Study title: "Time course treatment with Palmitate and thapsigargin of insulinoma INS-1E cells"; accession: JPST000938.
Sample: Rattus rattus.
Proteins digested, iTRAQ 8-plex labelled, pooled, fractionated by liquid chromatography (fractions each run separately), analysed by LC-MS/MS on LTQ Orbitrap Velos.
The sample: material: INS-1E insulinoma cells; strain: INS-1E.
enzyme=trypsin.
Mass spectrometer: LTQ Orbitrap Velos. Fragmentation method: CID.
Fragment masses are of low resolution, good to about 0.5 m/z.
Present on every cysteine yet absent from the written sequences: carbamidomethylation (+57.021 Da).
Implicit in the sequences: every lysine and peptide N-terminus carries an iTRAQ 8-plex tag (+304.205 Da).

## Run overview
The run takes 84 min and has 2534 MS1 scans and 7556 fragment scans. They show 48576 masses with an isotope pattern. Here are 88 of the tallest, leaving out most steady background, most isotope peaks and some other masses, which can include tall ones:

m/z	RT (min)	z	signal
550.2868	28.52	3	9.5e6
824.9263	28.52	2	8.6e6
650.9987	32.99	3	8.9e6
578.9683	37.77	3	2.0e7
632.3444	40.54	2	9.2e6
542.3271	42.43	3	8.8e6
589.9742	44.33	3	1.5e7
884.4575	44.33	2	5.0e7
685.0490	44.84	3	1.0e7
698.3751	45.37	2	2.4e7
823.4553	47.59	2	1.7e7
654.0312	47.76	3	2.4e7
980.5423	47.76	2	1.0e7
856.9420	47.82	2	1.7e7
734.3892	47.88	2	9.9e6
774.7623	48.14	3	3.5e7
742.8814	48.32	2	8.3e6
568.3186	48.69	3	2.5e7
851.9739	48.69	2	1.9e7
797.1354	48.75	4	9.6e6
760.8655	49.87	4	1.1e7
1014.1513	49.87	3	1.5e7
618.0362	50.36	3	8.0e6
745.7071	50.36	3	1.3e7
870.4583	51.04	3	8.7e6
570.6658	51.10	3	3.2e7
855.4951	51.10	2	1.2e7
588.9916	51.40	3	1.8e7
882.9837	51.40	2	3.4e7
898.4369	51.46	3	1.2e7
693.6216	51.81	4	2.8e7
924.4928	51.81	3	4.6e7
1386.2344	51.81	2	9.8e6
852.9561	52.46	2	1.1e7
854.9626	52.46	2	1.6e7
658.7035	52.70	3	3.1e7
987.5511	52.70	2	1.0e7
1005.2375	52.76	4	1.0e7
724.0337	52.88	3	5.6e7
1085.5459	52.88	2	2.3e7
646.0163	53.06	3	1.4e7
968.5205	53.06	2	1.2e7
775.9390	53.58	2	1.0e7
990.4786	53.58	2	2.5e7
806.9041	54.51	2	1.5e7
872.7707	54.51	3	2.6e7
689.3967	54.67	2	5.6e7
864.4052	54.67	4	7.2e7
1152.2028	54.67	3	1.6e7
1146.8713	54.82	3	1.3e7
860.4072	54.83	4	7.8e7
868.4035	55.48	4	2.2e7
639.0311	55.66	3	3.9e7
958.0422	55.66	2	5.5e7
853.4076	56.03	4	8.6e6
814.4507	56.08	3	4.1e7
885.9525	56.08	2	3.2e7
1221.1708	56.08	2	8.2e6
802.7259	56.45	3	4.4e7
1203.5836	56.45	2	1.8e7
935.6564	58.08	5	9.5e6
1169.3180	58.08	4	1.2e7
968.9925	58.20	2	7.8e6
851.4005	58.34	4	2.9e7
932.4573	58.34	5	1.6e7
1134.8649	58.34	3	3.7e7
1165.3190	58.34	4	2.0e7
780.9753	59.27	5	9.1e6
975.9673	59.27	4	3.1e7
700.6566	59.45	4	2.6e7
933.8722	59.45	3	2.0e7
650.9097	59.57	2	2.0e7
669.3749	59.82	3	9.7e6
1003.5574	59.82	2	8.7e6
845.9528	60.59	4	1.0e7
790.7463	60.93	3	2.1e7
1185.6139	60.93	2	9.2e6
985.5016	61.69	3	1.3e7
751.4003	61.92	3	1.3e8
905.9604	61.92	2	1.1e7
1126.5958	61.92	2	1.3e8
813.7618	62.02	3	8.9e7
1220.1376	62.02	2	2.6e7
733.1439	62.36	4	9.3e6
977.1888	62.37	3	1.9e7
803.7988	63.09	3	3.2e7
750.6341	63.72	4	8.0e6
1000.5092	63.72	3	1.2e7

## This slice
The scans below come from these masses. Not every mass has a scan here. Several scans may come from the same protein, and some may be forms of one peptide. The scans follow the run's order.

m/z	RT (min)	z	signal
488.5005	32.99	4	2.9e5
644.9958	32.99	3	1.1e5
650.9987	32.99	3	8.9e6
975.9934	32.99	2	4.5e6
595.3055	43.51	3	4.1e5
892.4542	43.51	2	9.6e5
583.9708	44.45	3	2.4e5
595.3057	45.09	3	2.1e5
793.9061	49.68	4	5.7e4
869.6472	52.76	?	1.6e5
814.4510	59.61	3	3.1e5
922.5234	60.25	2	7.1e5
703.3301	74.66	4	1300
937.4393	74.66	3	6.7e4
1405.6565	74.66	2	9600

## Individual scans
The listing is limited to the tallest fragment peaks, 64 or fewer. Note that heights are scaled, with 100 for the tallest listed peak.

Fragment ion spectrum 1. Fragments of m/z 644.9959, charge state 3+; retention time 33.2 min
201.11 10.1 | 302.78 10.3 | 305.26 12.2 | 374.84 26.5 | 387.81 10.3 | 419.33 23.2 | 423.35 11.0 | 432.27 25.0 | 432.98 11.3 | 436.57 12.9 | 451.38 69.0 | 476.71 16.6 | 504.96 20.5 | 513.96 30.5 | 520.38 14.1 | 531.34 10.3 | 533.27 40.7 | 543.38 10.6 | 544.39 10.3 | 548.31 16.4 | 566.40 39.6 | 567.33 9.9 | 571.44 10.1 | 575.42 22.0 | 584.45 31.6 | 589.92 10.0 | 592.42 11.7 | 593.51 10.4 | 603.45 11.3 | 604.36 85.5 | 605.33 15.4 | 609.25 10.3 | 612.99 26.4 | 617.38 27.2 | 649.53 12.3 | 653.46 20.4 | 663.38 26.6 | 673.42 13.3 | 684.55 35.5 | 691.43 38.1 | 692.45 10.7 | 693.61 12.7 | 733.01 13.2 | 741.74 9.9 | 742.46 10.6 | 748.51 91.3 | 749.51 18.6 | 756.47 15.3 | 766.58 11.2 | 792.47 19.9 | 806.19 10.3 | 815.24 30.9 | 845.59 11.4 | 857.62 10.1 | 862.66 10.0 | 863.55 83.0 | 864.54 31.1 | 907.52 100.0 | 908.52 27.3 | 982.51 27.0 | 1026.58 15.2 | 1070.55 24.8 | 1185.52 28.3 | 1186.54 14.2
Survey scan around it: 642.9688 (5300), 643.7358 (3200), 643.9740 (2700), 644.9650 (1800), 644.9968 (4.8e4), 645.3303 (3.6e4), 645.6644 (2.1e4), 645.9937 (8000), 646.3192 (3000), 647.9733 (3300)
Peak labels:
374.84  y4^2
419.33  b1
432.27  y5^2
451.38  y1
504.96  y6-H2O^2
513.96  y6^2
533.27  b2
566.40  y2
567.33  y2+i
571.44  y7^2
584.45  b8-H2O^2
604.36  b3
605.33  b3+i
612.99  y8-H2O^2
617.38  y3-H2O
673.42  b4-H2O
684.55  b10^2
691.43  b4
692.45  b4+i
733.01  b11-H2O^2
748.51  y4
749.51  y4+i
792.47  b5
863.55  y5
864.54  y5+i
907.52  b6
908.52  b6+i
1026.58  y6
1070.55  b7
1185.52  b8
1186.54  b8+i
Top hit: NNASTDYDLS[Dehydrated]DK, 0.50; or NNASTDYDLSD[Dehydrated]K, 0.30; or NNASTDYD[Dehydrated]LSDK, 0.05
The site of the modification is ambiguous.

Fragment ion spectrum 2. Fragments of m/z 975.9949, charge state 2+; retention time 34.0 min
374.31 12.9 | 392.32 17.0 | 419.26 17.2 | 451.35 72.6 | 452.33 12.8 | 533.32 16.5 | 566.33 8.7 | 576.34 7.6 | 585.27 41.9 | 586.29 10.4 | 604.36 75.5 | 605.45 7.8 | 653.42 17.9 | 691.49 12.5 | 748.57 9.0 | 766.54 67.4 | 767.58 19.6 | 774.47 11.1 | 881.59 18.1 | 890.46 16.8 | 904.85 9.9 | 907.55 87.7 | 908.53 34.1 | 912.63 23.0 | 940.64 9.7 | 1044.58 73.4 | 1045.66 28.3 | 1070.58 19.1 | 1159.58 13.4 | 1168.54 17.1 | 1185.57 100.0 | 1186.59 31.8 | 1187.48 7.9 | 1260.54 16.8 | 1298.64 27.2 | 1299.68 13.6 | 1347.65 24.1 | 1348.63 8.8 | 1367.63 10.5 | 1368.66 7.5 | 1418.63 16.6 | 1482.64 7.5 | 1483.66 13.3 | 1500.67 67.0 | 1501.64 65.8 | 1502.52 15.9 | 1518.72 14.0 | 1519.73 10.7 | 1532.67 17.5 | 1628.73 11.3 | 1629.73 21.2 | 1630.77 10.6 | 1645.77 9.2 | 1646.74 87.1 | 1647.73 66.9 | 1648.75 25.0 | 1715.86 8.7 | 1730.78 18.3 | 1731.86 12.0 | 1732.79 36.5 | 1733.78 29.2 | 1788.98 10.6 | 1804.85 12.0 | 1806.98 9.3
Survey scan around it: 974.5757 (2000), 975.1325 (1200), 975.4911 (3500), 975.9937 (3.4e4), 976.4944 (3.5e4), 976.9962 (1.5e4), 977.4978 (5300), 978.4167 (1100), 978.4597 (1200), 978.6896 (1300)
Peak labels:
419.26  b1
451.35  y1
452.33  y1+i
533.32  b2
566.33  y2
576.34  a3
604.36  b3
605.45  b3+i
653.42  y3
691.49  b4
748.57  y4-H2O
766.54  y4
767.58  y4+i
774.47  b5-H2O
881.59  y5
890.46  b6-NH3
907.55  b6
908.53  b6+i
1044.58  y6
1045.66  y6+i
1070.58  b7
1159.58  y7
1168.54  b8-NH3
1185.57  b8
1186.59  b8+i
1260.54  y8
1298.64  b9
1299.68  b9+i
1347.65  y9
1348.63  y9+i
1367.63  b10-H2O
1418.63  y10
1482.64  b11-H2O
1483.66  b11-NH3
1500.67  b11
1501.64  b11+i
1532.67  y11
Top hit: NNASTDYDLSDK, 0.99

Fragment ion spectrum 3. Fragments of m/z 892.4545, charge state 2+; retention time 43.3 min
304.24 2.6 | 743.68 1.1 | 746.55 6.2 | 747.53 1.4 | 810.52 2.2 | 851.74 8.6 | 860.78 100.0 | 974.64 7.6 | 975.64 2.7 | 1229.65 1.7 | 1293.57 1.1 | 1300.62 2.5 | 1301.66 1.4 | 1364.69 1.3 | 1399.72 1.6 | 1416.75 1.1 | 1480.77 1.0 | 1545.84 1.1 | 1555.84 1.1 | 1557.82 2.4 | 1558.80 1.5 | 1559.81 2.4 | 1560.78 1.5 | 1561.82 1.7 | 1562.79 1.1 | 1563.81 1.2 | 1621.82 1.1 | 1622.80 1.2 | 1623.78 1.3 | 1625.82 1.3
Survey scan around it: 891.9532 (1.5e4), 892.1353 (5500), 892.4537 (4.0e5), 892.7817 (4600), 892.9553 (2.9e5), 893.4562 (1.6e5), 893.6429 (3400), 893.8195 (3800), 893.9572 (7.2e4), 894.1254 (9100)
Peak labels:
304.24  y2
746.55  y6
747.53  y6+i
810.52  b5
974.64  y8
975.64  y8+i
Top hit: VAGM[Dioxidation]DVELTVEER, 0.40

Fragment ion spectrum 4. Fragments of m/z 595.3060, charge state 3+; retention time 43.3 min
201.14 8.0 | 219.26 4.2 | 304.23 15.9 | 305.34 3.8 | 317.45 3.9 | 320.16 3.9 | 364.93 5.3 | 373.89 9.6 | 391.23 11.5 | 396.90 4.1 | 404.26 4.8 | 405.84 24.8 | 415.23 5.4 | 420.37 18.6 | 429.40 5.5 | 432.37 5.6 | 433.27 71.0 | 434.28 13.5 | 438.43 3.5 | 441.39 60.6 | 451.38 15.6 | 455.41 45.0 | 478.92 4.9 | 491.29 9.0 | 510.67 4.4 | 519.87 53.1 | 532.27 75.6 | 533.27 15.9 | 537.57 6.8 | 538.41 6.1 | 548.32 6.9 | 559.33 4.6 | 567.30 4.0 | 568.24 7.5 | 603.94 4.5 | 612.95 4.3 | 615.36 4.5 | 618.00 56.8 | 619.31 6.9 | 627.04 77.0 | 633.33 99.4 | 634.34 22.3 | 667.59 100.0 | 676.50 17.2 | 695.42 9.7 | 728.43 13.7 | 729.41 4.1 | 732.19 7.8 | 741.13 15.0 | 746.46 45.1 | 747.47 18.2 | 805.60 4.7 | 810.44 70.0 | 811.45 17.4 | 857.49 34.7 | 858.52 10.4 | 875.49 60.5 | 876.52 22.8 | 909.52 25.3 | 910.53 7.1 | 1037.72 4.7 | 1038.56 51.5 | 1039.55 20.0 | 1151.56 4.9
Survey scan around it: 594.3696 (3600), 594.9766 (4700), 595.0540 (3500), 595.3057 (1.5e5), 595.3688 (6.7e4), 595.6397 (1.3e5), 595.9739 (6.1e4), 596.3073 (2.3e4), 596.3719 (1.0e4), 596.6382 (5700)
Peak labels:
304.23  y2
373.89  y6^2
404.26  b1
405.84  b5^2
415.23  y3-H2O
429.40  y7-H2O^2
433.27  y3
434.28  y3+i
438.43  y7^2
455.41  b6^2
478.92  y8-H2O^2
519.87  b7^2
532.27  y4
533.27  y4+i
567.30  b8-H2O^2
615.36  y5-H2O
618.00  b9-H2O^2 or y10-H2O^2
627.04  y10^2 or b9^2
633.33  y5
634.34  y5+i
667.59  b10-H2O^2
676.50  b10^2
695.42  b4
728.43  y6-H2O
741.13  b11^2
746.46  y6
747.47  y6+i
805.60  b12^2
810.44  b5
811.45  b5+i
875.49  y7
876.52  y7+i
909.52  b6
910.53  b6+i
1038.56  b7
1039.55  b7+i
1151.56  b8
Top hit: VAGM[Dioxidation]DVELTVEER, 0.65

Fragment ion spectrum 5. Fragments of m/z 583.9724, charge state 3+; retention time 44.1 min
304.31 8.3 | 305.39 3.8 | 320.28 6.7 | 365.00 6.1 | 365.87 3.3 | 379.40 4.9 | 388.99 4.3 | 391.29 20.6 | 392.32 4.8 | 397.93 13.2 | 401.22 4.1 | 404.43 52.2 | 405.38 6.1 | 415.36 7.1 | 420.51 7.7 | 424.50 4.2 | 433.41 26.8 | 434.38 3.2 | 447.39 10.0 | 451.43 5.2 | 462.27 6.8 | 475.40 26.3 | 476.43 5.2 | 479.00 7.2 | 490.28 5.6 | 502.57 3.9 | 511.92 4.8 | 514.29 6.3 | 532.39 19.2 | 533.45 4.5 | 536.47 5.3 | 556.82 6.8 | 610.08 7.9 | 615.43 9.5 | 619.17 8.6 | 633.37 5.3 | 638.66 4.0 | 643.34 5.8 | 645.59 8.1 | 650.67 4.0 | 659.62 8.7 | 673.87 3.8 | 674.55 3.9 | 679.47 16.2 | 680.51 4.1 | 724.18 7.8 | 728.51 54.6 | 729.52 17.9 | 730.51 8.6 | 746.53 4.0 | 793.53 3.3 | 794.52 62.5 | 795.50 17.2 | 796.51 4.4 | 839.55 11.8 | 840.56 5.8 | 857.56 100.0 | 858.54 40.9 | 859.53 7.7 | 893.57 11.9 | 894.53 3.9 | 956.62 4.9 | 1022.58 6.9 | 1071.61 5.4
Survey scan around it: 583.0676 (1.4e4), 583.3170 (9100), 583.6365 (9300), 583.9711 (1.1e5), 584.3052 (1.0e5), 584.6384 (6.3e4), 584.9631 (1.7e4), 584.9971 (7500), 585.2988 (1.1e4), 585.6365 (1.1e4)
Peak labels:
304.31  y2
365.00  y6^2
397.93  b5^2
404.43  b1
405.38  b1+i
415.36  y3-H2O
433.41  y3
434.38  y3+i
447.39  a2 or b6^2
475.40  b2
476.43  b2+i
479.00  y8^2
511.92  b7^2
532.39  y4
533.45  y4+i
536.47  y9^2
615.43  y5
659.62  b10^2
679.47  b4
680.51  b4+i
728.51  y6
729.52  y6+i
794.52  b5
795.50  b5+i
839.55  y7-H2O
857.56  y7
858.54  y7+i
893.57  b6
894.53  b6+i
956.62  y8
1022.58  b7
1071.61  y9
Top hit: VAGM[Oxidation]DVELT[Dehydrated]VEER, 0.55; or VAGM[Oxidation]DVELTVE[Dehydrated]ER, 0.20
The site of the modification is ambiguous.

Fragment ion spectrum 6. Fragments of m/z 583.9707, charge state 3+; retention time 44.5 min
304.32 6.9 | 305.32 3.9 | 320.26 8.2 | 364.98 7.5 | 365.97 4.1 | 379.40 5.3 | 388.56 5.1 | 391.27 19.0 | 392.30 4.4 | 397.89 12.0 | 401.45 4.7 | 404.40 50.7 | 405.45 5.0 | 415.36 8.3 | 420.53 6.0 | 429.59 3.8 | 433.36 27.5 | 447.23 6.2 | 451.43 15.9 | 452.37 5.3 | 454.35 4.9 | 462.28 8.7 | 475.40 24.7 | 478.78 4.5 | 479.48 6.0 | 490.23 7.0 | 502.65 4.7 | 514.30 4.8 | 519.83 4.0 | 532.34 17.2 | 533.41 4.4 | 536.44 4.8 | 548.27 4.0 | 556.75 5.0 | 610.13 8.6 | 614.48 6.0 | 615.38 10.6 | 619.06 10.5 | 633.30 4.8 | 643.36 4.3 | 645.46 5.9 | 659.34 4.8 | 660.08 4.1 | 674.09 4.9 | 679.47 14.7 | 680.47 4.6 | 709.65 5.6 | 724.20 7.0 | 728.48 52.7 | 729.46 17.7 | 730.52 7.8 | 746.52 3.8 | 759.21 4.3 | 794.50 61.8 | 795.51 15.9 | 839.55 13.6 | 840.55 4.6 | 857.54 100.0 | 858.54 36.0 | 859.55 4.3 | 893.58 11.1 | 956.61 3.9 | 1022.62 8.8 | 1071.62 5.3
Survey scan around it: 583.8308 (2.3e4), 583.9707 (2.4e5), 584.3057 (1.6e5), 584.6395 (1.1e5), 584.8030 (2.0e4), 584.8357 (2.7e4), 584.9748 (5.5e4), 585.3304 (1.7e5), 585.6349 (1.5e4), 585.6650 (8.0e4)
Peak labels:
304.32  y2
364.98  y6^2
397.89  b5^2
404.40  b1
405.45  b1+i
415.36  y3-H2O
433.36  y3
475.40  b2
532.34  y4
533.41  y4+i
536.44  y9^2
610.13  b9^2 or y10^2
615.38  y5
674.09  y12^2
679.47  b4
680.47  b4+i
728.48  y6
729.46  y6+i
794.50  b5
795.51  b5+i
839.55  y7-H2O
857.54  y7
858.54  y7+i
893.58  b6
956.61  y8
1022.62  b7
1071.62  y9
Top hit: VAGM[Oxidation]DVELT[Dehydrated]VEER, 0.45; or VAGM[Oxidation]DVE[Dehydrated]LTVEER, 0.30; or VAGM[Oxidation]DVELTVE[Dehydrated]ER, 0.05
The site of the modification is ambiguous.

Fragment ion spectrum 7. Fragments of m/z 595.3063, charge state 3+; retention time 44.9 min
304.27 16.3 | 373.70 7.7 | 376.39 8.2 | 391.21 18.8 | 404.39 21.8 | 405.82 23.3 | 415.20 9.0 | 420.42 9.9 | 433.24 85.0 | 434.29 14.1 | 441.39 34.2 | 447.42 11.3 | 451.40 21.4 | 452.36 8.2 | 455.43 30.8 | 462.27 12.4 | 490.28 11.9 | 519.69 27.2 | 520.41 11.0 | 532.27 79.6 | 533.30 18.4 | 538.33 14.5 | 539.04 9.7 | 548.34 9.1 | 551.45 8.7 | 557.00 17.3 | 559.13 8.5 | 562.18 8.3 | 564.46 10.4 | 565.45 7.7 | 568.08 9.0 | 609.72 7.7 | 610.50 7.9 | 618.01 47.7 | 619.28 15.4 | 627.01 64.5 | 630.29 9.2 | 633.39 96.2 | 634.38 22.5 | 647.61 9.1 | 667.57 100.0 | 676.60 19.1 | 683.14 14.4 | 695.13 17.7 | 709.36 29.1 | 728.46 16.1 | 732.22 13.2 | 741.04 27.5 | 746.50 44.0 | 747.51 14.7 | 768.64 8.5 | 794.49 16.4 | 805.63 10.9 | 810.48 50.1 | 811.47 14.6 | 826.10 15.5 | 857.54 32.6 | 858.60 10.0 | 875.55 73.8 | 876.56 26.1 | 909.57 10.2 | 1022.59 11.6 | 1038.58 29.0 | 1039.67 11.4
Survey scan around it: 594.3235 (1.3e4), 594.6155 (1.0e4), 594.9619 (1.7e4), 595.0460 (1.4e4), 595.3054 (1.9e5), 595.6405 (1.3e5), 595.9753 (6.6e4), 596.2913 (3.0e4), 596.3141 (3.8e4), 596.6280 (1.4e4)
Peak labels:
304.27  y2
373.70  y6^2
376.39  a1
404.39  b1
433.24  y3
434.29  y3+i
447.42  a2
455.43  b6^2
532.27  y4
533.30  y4+i
618.01  b9-H2O^2 or y10-H2O^2
627.01  y10^2 or b9^2
633.39  y5
634.38  y5+i
667.57  b10-H2O^2
676.60  b10^2
741.04  b11^2
746.50  y6
747.51  y6+i
805.63  b12^2
810.48  b5
811.47  b5+i
875.55  y7
876.56  y7+i
909.57  b6
1038.58  b7
1039.67  b7+i
Top hit: VAGM[Dioxidation]DVELTVEER, 0.25

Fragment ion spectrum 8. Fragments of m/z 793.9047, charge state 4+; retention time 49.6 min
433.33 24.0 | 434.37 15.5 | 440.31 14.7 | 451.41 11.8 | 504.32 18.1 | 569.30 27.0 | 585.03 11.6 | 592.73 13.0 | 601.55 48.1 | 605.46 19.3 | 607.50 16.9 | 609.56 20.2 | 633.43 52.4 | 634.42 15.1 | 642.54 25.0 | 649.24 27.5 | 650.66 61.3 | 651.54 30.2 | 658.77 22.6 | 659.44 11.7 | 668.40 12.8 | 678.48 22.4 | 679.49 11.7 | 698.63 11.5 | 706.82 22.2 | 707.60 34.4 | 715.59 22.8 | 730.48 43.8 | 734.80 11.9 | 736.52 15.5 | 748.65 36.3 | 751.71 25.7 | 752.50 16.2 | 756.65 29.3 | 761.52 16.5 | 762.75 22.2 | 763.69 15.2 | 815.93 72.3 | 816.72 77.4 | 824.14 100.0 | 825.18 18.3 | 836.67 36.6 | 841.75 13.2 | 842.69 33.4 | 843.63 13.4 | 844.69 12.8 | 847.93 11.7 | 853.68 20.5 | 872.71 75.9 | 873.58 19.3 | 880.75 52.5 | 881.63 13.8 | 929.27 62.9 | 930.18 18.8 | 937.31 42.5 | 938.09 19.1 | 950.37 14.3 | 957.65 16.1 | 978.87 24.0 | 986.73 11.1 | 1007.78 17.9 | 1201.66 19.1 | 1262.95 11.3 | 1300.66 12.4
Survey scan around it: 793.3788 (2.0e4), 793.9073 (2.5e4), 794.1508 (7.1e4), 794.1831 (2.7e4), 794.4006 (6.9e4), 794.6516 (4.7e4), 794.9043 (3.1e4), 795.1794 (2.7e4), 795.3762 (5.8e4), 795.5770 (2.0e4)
Peak labels:
433.33  b1
504.32  b2
585.03  y7^2
605.46  a3
633.43  b3
634.42  b3+i
642.54  y8^2
730.48  b4
736.52  y3
824.14  y11^2
880.75  y12^2
937.31  y13^2
957.65  b6
986.73  y14^2
1201.66  b8
1300.66  b9
Top hit: QAEPLNDEVLLAM[Dioxidation]EDM[Oxidation]GLDKER, 0.85

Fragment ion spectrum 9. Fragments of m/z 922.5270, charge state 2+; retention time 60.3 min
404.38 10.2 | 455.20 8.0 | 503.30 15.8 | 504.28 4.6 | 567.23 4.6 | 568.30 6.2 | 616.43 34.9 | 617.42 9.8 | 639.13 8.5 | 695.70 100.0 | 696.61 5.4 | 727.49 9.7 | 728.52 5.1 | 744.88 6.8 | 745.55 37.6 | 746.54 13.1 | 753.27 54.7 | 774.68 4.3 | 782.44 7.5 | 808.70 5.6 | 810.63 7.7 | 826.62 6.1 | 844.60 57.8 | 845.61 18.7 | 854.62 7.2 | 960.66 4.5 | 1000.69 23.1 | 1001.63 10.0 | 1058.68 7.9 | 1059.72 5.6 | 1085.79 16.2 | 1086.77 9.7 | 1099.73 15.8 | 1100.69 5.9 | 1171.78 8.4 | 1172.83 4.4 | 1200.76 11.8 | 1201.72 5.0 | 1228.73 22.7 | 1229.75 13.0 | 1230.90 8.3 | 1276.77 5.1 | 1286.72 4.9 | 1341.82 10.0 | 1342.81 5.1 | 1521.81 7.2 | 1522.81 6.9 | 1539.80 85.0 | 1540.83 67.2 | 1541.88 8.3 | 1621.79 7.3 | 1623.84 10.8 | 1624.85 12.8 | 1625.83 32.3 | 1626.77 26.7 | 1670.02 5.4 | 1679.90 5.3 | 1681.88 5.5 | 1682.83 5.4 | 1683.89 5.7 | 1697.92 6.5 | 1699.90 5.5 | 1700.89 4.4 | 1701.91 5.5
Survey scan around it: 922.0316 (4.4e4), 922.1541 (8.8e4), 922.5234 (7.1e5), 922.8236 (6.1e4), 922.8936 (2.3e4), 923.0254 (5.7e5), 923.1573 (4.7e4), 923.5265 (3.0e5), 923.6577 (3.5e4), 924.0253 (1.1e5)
Peak labels: none made
Top hit: no reliable match

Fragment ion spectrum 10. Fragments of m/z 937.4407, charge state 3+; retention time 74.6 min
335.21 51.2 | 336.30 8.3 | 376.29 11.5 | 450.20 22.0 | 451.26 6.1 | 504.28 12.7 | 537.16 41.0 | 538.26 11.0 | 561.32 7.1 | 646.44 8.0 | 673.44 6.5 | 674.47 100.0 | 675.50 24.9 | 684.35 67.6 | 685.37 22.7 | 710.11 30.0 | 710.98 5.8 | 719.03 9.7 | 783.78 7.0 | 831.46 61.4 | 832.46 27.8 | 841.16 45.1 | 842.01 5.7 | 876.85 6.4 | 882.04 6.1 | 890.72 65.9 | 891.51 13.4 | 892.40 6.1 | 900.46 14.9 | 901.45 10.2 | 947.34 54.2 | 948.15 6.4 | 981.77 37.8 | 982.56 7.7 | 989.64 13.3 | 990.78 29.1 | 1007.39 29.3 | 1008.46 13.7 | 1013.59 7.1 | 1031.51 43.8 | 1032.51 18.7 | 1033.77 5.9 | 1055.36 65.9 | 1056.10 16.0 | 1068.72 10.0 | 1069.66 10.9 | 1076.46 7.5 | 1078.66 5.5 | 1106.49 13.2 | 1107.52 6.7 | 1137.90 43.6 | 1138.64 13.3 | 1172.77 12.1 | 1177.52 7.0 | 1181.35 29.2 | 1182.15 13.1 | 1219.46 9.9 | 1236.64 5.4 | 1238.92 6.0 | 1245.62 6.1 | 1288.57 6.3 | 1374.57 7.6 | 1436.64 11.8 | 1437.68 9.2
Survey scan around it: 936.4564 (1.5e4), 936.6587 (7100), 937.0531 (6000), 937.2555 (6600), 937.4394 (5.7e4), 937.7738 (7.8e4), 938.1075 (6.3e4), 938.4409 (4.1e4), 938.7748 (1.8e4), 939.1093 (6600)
Peak labels:
335.21  y2
376.29  b1
450.20  y3
451.26  y3+i
504.28  b2
537.16  y4
538.26  y4+i
561.32  b3
646.44  a4
674.47  b4
675.50  b4+i
684.35  y5
685.37  y5+i
710.11  b10-H2O^2
719.03  b10^2
831.46  y6
832.46  y6+i
841.16  b12^2
890.72  b13^2
900.46  y7-H2O
901.45  y7-H2O+i
947.34  b14^2
981.77  b15-H2O^2
989.64  b6
990.78  b15^2
1013.59  y8-H2O
1031.51  y8
1032.51  y8+i
1055.36  b16-H2O^2
1137.90  b17^2
1181.35  b18^2
1236.64  b8
1238.92  b19^2
1245.62  y10
1374.57  y11
1436.64  b10
1437.68  b10+i
Top hit: AQGLPW[Dioxidation]SCTVEDVLSFFSDCR, 0.85

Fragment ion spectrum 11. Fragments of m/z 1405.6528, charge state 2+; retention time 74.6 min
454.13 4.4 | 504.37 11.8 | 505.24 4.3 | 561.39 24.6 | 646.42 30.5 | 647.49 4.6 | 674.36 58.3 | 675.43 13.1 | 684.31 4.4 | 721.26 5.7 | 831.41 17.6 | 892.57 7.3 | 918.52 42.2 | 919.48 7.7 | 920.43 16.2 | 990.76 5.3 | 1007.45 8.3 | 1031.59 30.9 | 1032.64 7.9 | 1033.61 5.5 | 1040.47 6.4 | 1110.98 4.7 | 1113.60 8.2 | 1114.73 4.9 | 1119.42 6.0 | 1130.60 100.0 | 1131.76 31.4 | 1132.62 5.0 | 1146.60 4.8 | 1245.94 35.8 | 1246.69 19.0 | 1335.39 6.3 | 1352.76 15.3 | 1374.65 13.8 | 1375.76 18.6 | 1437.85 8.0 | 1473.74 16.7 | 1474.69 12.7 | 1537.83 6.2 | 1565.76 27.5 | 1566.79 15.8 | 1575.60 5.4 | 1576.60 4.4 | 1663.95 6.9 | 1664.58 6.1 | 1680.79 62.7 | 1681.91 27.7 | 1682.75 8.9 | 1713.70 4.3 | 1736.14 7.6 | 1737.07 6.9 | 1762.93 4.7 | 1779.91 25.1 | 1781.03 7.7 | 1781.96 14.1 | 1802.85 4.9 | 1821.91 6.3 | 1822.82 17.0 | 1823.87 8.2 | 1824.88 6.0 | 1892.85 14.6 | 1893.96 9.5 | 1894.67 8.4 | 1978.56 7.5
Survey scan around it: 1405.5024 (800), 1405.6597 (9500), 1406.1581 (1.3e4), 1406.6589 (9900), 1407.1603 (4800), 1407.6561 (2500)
The same neutral mass as scan 10, at another charge and at about the same time. Shared peaks include that scan's b2, b3, b4, y5, y6, y8 and y11.
Peak labels:
504.37  b2
505.24  b2+i
561.39  b3
646.42  a4
674.36  b4
675.43  b4+i
684.31  y5
831.41  y6
918.52  y7
919.48  y7+i
1031.59  y8
1032.64  y8+i
1113.60  y9-NH3
1114.73  y9-NH3+i
1130.60  y9
1131.76  y9+i
1374.65  y11
1473.74  y12
1474.69  y12+i
1537.83  a11
1565.76  b11
1566.79  b11+i
1663.95  b12-NH3
1680.79  b12
1681.91  b12+i
1762.93  b13-NH3
1779.91  b13
1781.03  b13+i
1821.91  y15
1892.85  b14
1893.96  b14+i
Top hit: AQGLPW[Dioxidation]SCTVEDVLSFFSDCR, 0.85

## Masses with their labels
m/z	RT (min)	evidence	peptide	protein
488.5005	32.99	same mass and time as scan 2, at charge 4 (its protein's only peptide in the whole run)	NNASTDYDLSDK	Rpl3 (rests on one peptide)
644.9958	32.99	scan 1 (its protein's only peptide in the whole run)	NNASTDYDLS[Dehydrated]DK (site uncertain)	Rpl3 (rests on one peptide)
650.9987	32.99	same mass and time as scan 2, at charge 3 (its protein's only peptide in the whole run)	NNASTDYDLSDK	Rpl3 (rests on one peptide)
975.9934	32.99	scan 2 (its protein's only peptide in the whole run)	NNASTDYDLSDK	Rpl3 (rests on one peptide)
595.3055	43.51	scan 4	VAGM[Dioxidation]DVELTVEER (uncertain)	Ywhae, if the peptide is right
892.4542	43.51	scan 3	VAGM[Dioxidation]DVELTVEER (only a guess)	Ywhae, if the peptide is right
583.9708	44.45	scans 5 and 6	VAGM[Oxidation]DVELT[Dehydrated]VEER (uncertain)	Ywhae, if the peptide is right
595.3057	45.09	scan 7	VAGM[Dioxidation]DVELTVEER (only a guess)	Ywhae, if the peptide is right
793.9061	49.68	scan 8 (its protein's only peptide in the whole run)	QAEPLNDEVLLAM[Dioxidation]EDM[Oxidation]GLDKER	Sik3 (rests on one peptide)
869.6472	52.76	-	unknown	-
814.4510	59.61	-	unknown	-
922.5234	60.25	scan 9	unknown	-
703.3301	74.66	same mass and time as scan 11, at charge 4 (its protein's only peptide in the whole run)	AQGLPW[Dioxidation]SCTVEDVLSFFSDCR	Grsf1 (rests on one peptide)
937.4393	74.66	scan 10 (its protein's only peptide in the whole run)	AQGLPW[Dioxidation]SCTVEDVLSFFSDCR	Grsf1 (rests on one peptide)
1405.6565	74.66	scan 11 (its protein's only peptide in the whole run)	AQGLPW[Dioxidation]SCTVEDVLSFFSDCR	Grsf1 (rests on one peptide)